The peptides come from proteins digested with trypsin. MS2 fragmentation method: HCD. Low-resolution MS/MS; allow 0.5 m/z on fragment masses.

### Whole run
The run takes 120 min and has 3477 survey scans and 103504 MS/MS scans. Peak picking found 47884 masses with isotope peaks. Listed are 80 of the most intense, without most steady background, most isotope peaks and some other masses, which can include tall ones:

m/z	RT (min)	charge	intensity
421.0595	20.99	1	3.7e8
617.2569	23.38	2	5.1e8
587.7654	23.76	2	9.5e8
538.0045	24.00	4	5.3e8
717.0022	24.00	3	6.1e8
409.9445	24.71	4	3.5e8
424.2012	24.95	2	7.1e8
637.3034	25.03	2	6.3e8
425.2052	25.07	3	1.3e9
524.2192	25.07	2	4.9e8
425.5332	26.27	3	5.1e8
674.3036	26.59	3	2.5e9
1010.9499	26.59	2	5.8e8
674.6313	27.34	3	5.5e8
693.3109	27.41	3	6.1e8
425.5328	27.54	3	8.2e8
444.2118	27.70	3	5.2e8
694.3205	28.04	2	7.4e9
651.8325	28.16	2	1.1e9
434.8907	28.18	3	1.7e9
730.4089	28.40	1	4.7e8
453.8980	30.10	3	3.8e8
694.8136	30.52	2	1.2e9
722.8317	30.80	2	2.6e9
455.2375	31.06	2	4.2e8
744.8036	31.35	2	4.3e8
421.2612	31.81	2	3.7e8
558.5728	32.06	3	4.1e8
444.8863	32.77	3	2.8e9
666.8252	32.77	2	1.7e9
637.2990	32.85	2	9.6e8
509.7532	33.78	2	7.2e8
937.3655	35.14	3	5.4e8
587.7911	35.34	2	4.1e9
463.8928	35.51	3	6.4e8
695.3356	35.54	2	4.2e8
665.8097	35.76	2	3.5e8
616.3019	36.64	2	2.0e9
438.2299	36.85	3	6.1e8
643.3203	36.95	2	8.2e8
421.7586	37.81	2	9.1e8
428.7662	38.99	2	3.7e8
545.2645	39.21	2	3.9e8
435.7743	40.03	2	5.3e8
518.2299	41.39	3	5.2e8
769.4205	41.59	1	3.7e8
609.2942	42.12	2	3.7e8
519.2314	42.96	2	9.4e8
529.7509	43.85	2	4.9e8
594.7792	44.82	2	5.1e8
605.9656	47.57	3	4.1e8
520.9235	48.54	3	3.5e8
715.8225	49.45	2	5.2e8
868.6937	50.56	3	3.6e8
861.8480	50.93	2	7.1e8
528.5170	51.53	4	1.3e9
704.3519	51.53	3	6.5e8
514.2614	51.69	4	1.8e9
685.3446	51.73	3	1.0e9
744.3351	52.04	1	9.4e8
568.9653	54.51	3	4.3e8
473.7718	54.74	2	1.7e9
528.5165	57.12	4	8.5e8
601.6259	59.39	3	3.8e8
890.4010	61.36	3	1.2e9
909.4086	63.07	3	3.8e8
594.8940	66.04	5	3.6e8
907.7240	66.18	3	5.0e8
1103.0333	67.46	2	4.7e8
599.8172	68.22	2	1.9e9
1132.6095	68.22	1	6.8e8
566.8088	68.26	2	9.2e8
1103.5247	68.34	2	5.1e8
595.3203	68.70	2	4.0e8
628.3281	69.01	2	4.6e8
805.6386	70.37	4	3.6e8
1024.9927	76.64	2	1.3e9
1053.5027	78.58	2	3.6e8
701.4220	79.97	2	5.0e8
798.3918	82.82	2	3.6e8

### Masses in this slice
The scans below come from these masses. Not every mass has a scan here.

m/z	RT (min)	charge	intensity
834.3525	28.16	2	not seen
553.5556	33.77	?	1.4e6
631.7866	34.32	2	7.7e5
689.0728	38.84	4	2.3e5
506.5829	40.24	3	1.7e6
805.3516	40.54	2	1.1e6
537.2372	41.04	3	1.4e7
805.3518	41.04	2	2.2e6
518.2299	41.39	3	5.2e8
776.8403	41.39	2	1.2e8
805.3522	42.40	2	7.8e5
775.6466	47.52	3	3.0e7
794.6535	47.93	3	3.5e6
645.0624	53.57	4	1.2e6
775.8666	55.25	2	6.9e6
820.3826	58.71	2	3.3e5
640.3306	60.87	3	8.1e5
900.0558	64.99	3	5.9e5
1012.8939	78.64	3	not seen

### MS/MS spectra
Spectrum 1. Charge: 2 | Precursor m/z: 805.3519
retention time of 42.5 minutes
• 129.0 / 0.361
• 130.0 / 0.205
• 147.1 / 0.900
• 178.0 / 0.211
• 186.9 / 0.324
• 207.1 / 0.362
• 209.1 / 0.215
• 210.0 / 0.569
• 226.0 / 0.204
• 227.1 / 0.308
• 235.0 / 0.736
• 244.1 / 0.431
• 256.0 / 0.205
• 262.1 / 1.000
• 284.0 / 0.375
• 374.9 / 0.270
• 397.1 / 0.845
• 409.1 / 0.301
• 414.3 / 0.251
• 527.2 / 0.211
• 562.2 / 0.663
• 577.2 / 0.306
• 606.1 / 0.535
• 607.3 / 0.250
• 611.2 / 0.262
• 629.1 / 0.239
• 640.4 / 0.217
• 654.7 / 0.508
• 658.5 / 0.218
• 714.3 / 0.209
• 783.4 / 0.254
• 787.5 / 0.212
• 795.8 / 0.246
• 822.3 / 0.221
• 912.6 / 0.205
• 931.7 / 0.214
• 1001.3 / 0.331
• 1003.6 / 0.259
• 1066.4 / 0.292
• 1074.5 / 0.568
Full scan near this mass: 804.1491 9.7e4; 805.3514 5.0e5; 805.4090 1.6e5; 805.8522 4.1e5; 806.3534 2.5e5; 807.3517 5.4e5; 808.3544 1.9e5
Possible sequences:
* E[Carbamidomethyl]DPHAC[Carbamidomethyl]YATVFDK (low)
* [Carbamidomethyl]-EDPHAC[Carbamidomethyl]YATVFDK (very low)
* ED[Carbamidomethyl]PHAC[Carbamidomethyl]YATVFDK (very low)
The doubt is over which residue is modified.
Fragments explained for the leading candidate: 147.1 [y1], 262.1 [y2], 409.1 [y3], 1003.6 [y8], 1074.5 [y9], 606.1 [y10^2], 654.7 [y11^2], 607.3 [b5], 1001.3 [b8], 129.0 [y1-H2O], 284.0 [b2-H2O]

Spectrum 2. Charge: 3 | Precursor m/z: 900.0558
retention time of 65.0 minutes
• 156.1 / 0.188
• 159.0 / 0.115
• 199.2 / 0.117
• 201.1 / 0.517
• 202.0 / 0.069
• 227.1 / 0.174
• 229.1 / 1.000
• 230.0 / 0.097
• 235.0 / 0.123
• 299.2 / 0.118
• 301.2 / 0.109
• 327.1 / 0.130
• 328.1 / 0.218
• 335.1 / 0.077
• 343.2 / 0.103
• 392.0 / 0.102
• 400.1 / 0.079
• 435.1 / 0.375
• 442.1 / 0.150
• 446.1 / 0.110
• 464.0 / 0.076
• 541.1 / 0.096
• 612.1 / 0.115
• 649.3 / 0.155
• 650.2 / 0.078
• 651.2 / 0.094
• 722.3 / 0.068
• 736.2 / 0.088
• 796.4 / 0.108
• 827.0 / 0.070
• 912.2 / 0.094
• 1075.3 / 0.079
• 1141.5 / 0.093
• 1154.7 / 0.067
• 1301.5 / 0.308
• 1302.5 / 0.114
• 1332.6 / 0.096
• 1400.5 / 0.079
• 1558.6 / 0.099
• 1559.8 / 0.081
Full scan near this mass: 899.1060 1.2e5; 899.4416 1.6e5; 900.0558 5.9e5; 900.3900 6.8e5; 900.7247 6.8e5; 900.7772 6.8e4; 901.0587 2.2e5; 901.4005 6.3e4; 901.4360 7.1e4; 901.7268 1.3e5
Possible sequences:
* VEVYYDGQWGTVC[Carbamidomethyl]DDDFTIHAAH (high)
Peaks accounted for: 156.1 [y1], 227.1 [y2], 435.1 [y4], 649.3 [y6], 796.4 [y7], 1141.5 [y10], 1301.5 [y11], 651.2 [y11^2], 1400.5 [y12], 1558.6 [y14], 229.1 [b2], 328.1 [b3], 201.1 [a2], 159.0 [imm. W], 650.2 [y6 iso1], 1302.5 [y11 iso1], 1559.8 [y14 iso1]

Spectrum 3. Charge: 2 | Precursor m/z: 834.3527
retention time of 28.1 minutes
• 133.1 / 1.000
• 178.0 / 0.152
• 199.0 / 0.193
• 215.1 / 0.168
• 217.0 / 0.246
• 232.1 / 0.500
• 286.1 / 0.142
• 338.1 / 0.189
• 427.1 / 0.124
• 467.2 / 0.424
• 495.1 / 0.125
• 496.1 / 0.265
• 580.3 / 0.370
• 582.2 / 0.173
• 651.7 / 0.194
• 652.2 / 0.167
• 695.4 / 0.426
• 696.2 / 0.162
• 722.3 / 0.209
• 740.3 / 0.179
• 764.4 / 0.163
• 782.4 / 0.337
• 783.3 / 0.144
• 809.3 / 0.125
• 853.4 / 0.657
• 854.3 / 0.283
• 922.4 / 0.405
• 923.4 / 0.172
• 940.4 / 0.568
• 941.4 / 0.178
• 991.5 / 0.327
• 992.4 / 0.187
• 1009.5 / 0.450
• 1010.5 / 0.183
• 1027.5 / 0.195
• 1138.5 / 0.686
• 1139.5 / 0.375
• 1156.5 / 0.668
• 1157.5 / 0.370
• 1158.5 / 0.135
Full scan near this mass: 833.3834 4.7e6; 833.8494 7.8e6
Possible sequences: not identified

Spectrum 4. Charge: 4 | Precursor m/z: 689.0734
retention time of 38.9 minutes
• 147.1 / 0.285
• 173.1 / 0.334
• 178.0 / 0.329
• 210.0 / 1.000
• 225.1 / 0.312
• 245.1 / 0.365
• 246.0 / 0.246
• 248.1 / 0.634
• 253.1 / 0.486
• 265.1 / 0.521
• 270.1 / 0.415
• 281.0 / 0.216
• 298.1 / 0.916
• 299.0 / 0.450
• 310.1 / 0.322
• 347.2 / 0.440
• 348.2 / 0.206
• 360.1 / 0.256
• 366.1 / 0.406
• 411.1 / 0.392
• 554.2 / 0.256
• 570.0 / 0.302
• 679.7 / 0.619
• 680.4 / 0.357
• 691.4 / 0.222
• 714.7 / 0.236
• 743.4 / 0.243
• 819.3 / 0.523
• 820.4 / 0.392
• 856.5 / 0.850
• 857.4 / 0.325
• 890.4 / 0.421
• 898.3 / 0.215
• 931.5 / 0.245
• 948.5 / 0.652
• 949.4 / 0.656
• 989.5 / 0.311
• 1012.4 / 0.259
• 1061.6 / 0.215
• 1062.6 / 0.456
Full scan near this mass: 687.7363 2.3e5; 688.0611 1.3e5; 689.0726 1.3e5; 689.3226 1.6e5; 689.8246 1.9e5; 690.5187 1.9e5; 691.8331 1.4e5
Possible sequences:
* DTQNQNITLDC[Carbamidomethyl]EGTTNKMKSPETK (medium)
Peaks accounted for: 147.1 [y1], 248.1 [y2], 281.0 [y5^2], 948.5 [y8], 1062.6 [y9], 360.1 [y3-NH3], 931.5 [y8-NH3], 898.3 [b8-NH3]

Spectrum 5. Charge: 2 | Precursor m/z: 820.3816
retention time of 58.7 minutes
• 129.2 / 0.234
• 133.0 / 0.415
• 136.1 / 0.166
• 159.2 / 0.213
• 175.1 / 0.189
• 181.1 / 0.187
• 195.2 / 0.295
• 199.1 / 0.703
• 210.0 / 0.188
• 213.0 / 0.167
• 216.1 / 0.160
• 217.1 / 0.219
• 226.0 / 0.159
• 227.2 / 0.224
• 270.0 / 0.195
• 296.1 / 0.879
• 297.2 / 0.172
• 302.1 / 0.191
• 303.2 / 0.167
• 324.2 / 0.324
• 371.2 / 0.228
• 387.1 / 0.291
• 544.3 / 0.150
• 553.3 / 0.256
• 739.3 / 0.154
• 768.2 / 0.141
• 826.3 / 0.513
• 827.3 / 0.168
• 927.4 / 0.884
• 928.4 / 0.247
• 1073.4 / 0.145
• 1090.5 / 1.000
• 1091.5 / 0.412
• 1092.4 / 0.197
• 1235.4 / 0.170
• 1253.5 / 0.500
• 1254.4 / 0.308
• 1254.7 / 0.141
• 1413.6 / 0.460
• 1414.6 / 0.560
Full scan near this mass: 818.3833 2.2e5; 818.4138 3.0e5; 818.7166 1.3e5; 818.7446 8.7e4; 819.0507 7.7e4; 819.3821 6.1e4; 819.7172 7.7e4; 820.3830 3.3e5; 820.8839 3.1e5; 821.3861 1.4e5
Possible sequences:
* LIC[Carbamidomethyl]YYTSWSQYR (high)
Peaks accounted for: 175.1 [y1], 553.3 [y4], 739.3 [y5], 826.3 [y6], 927.4 [y7], 1090.5 [y8], 1253.5 [y9], 1413.6 [y10], 227.2 [b2], 387.1 [b3], 1073.4 [y8-NH3], 199.1 [a2], 136.1 [imm. Y], 159.2 [imm. W], 827.3 [y6 iso1], 928.4 [y7 iso1], 1091.5 [y8 iso1], 1254.4 [y9 iso1]

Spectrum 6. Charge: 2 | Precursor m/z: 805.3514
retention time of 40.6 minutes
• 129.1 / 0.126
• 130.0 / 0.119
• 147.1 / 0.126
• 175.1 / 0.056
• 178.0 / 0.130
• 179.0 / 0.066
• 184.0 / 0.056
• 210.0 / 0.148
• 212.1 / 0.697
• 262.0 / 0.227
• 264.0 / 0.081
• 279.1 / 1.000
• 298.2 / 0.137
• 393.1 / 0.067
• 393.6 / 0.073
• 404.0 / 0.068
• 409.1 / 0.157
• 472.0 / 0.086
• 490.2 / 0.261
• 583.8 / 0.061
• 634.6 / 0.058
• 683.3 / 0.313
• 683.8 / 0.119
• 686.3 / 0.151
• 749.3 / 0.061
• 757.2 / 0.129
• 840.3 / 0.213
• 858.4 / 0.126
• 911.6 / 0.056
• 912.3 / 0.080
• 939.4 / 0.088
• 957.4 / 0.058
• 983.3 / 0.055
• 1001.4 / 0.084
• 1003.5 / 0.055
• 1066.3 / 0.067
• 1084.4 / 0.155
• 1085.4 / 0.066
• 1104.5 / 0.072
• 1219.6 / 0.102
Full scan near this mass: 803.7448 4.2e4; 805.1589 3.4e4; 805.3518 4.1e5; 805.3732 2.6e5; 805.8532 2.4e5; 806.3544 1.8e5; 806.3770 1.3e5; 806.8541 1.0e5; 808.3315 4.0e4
Possible sequences: unknown

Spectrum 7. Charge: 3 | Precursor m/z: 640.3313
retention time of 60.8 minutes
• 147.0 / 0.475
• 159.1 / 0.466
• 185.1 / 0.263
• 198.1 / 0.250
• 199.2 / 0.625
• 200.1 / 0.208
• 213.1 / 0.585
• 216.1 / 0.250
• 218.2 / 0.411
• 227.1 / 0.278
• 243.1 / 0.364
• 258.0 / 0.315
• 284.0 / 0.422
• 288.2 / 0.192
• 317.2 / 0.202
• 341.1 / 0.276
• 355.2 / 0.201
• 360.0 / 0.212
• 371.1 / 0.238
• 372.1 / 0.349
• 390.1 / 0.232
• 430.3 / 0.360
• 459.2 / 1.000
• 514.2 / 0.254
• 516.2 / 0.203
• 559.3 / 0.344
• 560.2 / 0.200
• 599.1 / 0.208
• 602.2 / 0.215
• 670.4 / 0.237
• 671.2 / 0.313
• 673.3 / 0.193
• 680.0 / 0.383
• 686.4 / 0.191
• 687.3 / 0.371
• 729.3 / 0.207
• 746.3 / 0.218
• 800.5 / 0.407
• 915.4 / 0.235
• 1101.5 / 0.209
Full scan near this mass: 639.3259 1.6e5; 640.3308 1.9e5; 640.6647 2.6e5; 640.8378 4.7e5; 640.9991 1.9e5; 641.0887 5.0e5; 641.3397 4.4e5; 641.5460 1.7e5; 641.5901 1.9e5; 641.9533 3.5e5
Possible sequences: not identified

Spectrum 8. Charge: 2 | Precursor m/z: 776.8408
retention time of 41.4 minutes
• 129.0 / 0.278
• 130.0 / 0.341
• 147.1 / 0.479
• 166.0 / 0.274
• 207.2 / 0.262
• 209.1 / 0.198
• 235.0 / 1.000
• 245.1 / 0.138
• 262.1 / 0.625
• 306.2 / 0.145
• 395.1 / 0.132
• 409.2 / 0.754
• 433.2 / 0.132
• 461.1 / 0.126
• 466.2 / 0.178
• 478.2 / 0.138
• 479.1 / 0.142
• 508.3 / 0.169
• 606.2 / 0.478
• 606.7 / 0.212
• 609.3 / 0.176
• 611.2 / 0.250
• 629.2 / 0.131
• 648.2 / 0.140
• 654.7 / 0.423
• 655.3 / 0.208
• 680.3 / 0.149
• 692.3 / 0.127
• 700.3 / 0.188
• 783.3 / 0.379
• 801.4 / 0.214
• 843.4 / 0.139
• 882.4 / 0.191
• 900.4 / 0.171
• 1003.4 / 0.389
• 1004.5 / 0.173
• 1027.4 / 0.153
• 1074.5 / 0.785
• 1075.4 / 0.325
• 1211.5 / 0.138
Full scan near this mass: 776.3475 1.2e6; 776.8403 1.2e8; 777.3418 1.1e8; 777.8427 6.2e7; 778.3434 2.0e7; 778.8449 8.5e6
Possible sequences:
* EDPHAC[Carbamidomethyl]YATVFDK (high)
Peaks accounted for: 147.1 [y1], 262.1 [y2], 409.2 [y3], 508.3 [y4], 609.3 [y5], 680.3 [y6], 843.4 [y7], 1003.4 [y8], 1074.5 [y9], 1211.5 [y10], 606.2 [y10^2], 654.7 [y11^2], 245.1 [b2], 479.1 [b4], 129.0 [y1-H2O], 130.0 [y1-NH3], 461.1 [b4-H2O], 692.3 [b6-H2O], 1027.4 [b9-H2O], 1004.5 [y8 iso1], 1075.4 [y9 iso1]

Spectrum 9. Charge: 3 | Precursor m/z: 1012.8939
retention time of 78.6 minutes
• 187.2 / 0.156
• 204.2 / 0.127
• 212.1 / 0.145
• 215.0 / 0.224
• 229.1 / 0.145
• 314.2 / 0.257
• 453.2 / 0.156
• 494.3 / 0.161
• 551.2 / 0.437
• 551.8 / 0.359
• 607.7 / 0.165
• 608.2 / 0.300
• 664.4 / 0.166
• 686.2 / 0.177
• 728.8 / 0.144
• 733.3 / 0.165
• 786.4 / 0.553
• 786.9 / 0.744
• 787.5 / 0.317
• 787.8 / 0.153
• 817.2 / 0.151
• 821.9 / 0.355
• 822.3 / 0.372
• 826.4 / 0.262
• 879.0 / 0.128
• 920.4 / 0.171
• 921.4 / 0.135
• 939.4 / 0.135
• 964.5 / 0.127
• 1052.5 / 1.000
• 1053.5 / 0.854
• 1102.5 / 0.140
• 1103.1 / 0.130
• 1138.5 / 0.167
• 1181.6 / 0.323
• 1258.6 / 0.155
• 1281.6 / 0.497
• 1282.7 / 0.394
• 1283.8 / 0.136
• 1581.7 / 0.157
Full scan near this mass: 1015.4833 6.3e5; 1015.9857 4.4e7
Possible sequences:
* DVVVGQRPLHLLEDAITKPELRPC[Carbamidomethyl]PAL (high)
Peaks accounted for: 826.4 [y7], 1052.5 [y9], 1281.6 [y11], 733.3 [y13^2], 215.0 [b2], 314.2 [b3], 964.5 [b9], 551.2 [b10^2], 607.7 [b11^2], 664.4 [b12^2], 728.8 [b13^2], 786.9 [b14^2], 822.3 [b15^2], 453.2 [b5-NH3], 187.2 [a2], 920.4 [b17-NH3^2 or b17-H2O^2], 1282.7 [y11 iso1]

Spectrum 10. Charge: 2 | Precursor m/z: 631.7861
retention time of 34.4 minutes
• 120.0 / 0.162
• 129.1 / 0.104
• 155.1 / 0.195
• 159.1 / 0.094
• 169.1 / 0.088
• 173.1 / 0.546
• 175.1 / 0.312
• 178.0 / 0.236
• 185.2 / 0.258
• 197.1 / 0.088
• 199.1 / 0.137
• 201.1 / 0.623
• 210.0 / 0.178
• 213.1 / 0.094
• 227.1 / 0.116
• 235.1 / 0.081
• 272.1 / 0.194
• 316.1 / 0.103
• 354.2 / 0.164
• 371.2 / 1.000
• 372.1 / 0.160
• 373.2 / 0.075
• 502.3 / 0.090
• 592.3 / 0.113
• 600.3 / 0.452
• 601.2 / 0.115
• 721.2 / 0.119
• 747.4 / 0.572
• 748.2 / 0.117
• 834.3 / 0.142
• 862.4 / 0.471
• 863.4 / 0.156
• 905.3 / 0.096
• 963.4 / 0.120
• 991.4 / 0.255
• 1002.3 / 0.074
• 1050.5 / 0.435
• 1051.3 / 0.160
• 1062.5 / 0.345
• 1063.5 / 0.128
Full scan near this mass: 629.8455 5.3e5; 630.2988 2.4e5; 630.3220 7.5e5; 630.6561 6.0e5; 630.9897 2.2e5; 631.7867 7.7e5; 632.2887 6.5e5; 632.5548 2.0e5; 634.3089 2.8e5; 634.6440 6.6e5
Possible sequences:
* AEAEDFGGDPVR (high)
Peaks accounted for: 175.1 [y1], 371.2 [y3], 600.3 [y6], 747.4 [y7], 862.4 [y8], 991.4 [y9], 1062.5 [y10], 201.1 [b2], 272.1 [b3], 354.2 [y3-NH3], 173.1 [a2], 120.0 [imm. F], 372.1 [y3 iso1], 601.2 [y6 iso1], 748.2 [y7 iso1], 863.4 [y8 iso1], 1063.5 [y10 iso1]

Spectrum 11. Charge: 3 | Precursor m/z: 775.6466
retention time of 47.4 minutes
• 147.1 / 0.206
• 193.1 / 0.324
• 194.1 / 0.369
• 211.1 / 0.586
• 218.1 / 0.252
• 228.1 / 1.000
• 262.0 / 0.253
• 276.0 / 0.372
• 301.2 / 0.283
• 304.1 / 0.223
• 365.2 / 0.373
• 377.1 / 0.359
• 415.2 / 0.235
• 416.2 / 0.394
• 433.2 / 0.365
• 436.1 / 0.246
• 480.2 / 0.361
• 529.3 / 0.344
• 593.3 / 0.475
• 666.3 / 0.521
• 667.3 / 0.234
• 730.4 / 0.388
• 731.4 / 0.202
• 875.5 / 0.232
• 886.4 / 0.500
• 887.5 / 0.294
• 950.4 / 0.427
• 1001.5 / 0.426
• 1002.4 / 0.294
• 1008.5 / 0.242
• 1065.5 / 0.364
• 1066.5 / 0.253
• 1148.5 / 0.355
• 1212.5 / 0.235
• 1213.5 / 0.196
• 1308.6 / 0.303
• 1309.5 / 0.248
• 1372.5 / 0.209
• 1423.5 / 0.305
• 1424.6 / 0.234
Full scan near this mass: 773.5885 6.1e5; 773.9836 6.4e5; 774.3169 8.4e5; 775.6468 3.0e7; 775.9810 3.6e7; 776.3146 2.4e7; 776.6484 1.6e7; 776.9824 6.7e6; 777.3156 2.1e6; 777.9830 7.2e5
Possible sequences:
* VQEGYTC[Carbamidomethyl]DC[Carbamidomethyl]FDGYHLDM[Oxidation]AK (high)
Peaks accounted for: 147.1 [y1], 218.1 [y2], 365.2 [y3], 480.2 [y4], 593.3 [y5], 730.4 [y6], 950.4 [y8], 1065.5 [y9], 1212.5 [y10], 1372.5 [y11], 228.1 [b2], 211.1 [b2-NH3], 731.4 [y6 iso1], 1066.5 [y9 iso1], 1213.5 [y10 iso1]

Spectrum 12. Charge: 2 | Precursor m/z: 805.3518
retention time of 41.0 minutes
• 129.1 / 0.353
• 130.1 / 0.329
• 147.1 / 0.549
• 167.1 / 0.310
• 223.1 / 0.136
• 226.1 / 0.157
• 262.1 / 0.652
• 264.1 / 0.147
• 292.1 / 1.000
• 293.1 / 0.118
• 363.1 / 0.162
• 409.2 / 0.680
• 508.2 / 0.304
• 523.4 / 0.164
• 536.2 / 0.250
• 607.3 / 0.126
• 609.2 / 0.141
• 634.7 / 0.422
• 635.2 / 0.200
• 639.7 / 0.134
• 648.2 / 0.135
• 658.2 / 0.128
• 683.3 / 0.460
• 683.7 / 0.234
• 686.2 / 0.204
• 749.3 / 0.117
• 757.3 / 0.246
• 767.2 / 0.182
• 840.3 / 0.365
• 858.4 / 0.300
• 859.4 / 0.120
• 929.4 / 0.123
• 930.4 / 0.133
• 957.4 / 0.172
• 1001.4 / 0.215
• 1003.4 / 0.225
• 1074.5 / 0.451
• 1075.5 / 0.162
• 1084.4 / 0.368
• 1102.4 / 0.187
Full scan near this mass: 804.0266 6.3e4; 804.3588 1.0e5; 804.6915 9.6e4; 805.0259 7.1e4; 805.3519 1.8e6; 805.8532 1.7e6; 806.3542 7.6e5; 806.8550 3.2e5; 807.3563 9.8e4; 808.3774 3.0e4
Compared with scan 8, this peptide measures about 57.02 Da heavier. The peaks in common include scan 8's y1, y2, y3, y4, y5, y8 and y9. Moved by the same mass, divided by the ion's charge: that scan's b4 to 536.2, y10^2 to 634.7, y11^2 to 683.3.
Possible sequences:
* EDPH[Carbamidomethyl]AC[Carbamidomethyl]YATVFDK (fairly high)
Peaks accounted for: 147.1 [y1], 262.1 [y2], 409.2 [y3], 508.2 [y4], 609.2 [y5], 1003.4 [y8], 1074.5 [y9], 634.7 [y10^2], 683.3 [y11^2], 536.2 [b4], 607.3 [b5], 767.2 [b6], 930.4 [b7], 1001.4 [b8], 1102.4 [b9], 129.1 [y1-H2O], 749.3 [b6-H2O], 1084.4 [b9-H2O], 1075.5 [y9 iso1]

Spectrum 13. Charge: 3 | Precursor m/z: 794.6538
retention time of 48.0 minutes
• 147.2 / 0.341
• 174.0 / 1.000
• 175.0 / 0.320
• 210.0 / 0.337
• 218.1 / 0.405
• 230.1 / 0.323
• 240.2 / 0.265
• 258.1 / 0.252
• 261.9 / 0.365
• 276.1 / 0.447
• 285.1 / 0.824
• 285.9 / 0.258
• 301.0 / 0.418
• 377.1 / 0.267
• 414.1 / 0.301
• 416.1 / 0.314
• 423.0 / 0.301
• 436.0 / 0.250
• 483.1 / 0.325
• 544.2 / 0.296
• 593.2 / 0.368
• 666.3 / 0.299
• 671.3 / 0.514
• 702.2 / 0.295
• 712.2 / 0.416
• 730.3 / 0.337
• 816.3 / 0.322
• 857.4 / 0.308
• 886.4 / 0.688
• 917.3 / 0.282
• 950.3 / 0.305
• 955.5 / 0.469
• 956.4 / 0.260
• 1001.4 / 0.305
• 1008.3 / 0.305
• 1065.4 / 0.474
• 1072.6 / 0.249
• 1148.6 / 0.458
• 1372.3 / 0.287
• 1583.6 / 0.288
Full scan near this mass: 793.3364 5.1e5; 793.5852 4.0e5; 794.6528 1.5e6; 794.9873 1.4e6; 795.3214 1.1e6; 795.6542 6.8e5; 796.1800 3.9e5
Relative to scan 11, the neutral mass is about 57.02 Da heavier. Recurring here: that scan's y1, y2, y5, y6, y8 and y9. Shifted by that mass: that scan's b2 to 285.1.
Possible sequences:
* [Carbamidomethyl]-VQEGYTC[Carbamidomethyl]DC[Carbamidomethyl]FDGYHLDM[Oxidation]AK (medium)
Peaks accounted for: 147.2 [y1], 218.1 [y2], 593.2 [y5], 730.3 [y6], 950.3 [y8], 1065.4 [y9], 285.1 [b2], 414.1 [b3], 886.4 [b14-H2O^2], 544.2 [y13-H2O^3 or y13-NH3^3]

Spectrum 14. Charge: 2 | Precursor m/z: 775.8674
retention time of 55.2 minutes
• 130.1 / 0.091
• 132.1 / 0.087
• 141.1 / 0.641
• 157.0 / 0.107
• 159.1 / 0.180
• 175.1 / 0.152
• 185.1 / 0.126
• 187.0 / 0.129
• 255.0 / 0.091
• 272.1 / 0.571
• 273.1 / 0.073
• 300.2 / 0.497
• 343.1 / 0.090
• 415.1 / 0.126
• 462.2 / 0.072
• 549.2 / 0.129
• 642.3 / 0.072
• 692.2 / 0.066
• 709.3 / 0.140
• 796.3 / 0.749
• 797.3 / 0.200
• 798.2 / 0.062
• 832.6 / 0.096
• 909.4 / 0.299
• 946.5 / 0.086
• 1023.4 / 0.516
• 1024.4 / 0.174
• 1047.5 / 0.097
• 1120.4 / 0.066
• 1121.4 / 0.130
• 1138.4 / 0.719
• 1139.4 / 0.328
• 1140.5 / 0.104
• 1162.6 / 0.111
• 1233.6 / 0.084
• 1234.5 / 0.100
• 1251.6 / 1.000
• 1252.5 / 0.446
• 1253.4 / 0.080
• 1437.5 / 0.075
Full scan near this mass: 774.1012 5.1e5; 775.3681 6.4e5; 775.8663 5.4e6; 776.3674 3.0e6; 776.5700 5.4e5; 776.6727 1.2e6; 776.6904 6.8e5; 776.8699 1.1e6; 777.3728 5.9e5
Possible sequences:
* IWLDNLSC[Carbamidomethyl]SGTER (high)
Peaks accounted for: 175.1 [y1], 462.2 [y4], 549.2 [y5], 709.3 [y6], 796.3 [y7], 909.4 [y8], 1023.4 [y9], 1138.4 [y10], 1251.6 [y11], 1437.5 [y12], 300.2 [b2], 642.3 [b5], 157.0 [y1-H2O], 692.2 [y6-NH3], 1120.4 [y10-H2O], 1121.4 [y10-NH3], 1233.6 [y11-H2O], 1234.5 [y11-NH3], 272.1 [a2], 159.1 [imm. W], 797.3 [y7 iso1], 1024.4 [y9 iso1], 1139.4 [y10 iso1], 1252.5 [y11 iso1]

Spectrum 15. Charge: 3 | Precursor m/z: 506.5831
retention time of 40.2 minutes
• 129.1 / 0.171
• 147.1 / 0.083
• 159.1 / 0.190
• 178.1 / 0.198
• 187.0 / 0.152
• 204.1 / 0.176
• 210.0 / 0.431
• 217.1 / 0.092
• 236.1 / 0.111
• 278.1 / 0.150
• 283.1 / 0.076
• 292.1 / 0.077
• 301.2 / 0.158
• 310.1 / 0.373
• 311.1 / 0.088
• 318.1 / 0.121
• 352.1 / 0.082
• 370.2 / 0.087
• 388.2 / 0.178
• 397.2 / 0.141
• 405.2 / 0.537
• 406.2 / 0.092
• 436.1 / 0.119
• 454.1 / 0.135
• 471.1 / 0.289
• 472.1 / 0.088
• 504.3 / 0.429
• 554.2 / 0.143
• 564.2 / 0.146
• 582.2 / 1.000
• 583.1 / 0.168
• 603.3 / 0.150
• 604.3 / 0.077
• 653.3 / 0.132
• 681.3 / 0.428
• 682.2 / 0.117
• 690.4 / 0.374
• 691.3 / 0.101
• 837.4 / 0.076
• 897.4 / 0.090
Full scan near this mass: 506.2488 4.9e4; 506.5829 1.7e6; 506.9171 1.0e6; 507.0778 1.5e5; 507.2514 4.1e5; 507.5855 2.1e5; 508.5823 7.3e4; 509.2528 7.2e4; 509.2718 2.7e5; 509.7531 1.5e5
Possible sequences:
* [Carbamidomethyl]-DHSGQVFSVVSNGK (medium)
* DH[Carbamidomethyl]SGQVFSVVSNGK (very low)
The doubt is over which residue is modified.
Fragments explained for the leading candidate: 147.1 [y1], 204.1 [y2], 318.1 [y3], 405.2 [y4], 504.3 [y5], 603.3 [y6], 690.4 [y7], 837.4 [y8], 310.1 [b2], 397.2 [b3], 454.1 [b4], 582.2 [b5], 681.3 [b6], 129.1 [y1-H2O], 301.2 [y3-NH3], 388.2 [y4-NH3], 292.1 [b2-H2O], 436.1 [b4-H2O], 564.2 [b5-H2O], 897.4 [b8-H2O], 554.2 [a5], 653.3 [a6], 406.2 [y4 iso1], 583.1 [b5 iso1], 604.3 [y6 iso1], 682.2 [b6 iso1], 691.3 [y7 iso1]

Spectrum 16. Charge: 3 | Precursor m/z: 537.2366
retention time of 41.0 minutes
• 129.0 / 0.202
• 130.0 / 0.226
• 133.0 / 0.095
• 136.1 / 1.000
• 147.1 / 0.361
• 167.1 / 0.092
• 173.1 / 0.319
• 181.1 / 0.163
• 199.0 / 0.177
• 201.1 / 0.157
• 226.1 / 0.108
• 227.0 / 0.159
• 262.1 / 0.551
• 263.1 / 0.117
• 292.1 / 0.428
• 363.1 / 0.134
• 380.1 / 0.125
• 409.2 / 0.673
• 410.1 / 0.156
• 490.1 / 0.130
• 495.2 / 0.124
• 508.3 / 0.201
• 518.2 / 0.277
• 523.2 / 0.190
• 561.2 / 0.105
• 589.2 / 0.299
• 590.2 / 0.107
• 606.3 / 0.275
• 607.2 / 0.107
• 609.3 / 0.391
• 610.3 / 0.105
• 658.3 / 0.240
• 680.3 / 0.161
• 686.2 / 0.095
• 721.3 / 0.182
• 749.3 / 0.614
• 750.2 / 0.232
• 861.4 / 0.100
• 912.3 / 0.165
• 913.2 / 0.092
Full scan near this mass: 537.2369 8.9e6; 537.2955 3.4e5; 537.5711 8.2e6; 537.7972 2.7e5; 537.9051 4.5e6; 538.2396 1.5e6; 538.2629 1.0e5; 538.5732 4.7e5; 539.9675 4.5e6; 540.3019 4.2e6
Same neutral mass as scan 12, in a different charge state and at about the same time. A modification may sit on another residue here, which would move the fragments between the two sites. Recurring here: that scan's y1, y2, y3, y4 and y5.
Possible sequences:
* [Carbamidomethyl]-EDPHAC[Carbamidomethyl]YATVFDK (low)
* E[Carbamidomethyl]DPHAC[Carbamidomethyl]YATVFDK (very low)
The doubt is over which residue is modified.
Fragments explained for the leading candidate: 147.1 [y1], 262.1 [y2], 409.2 [y3], 508.3 [y4], 609.3 [y5], 680.3 [y6], 606.3 [y10^2], 129.0 [y1-H2O], 518.2 [b4-H2O], 589.2 [b5-H2O], 749.3 [b6-H2O], 912.3 [b7-H2O], 136.1 [imm. Y], 410.1 [y3 iso1], 590.2 [b5-H2O iso1], 610.3 [y5 iso1], 750.2 [b6-H2O iso1], 913.2 [b7-H2O iso1]

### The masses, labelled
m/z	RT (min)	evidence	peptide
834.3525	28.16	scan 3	not assigned
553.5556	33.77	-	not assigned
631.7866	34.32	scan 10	AEAEDFGGDPVR
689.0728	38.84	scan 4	DTQNQNITLDC[Carbamidomethyl]EGTTNKMKSPETK (uncertain)
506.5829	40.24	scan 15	[Carbamidomethyl]-DHSGQVFSVVSNGK (uncertain)
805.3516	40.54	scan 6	not assigned
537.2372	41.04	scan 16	[Carbamidomethyl]-EDPHAC[Carbamidomethyl]YATVFDK (uncertain)
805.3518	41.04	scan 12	EDPH[Carbamidomethyl]AC[Carbamidomethyl]YATVFDK
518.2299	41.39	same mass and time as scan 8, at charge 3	EDPHAC[Carbamidomethyl]YATVFDK
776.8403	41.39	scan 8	EDPHAC[Carbamidomethyl]YATVFDK
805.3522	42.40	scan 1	E[Carbamidomethyl]DPHAC[Carbamidomethyl]YATVFDK (site uncertain)
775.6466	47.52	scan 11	VQEGYTC[Carbamidomethyl]DC[Carbamidomethyl]FDGYHLDM[Oxidation]AK
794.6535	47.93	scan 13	[Carbamidomethyl]-VQEGYTC[Carbamidomethyl]DC[Carbamidomethyl]FDGYHLDM[Oxidation]AK (uncertain)
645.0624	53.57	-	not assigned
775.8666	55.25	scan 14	IWLDNLSC[Carbamidomethyl]SGTER
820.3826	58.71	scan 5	LIC[Carbamidomethyl]YYTSWSQYR
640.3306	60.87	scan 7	not assigned
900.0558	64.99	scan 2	VEVYYDGQWGTVC[Carbamidomethyl]DDDFTIHAAH
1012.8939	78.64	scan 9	DVVVGQRPLHLLEDAITKPELRPC[Carbamidomethyl]PAL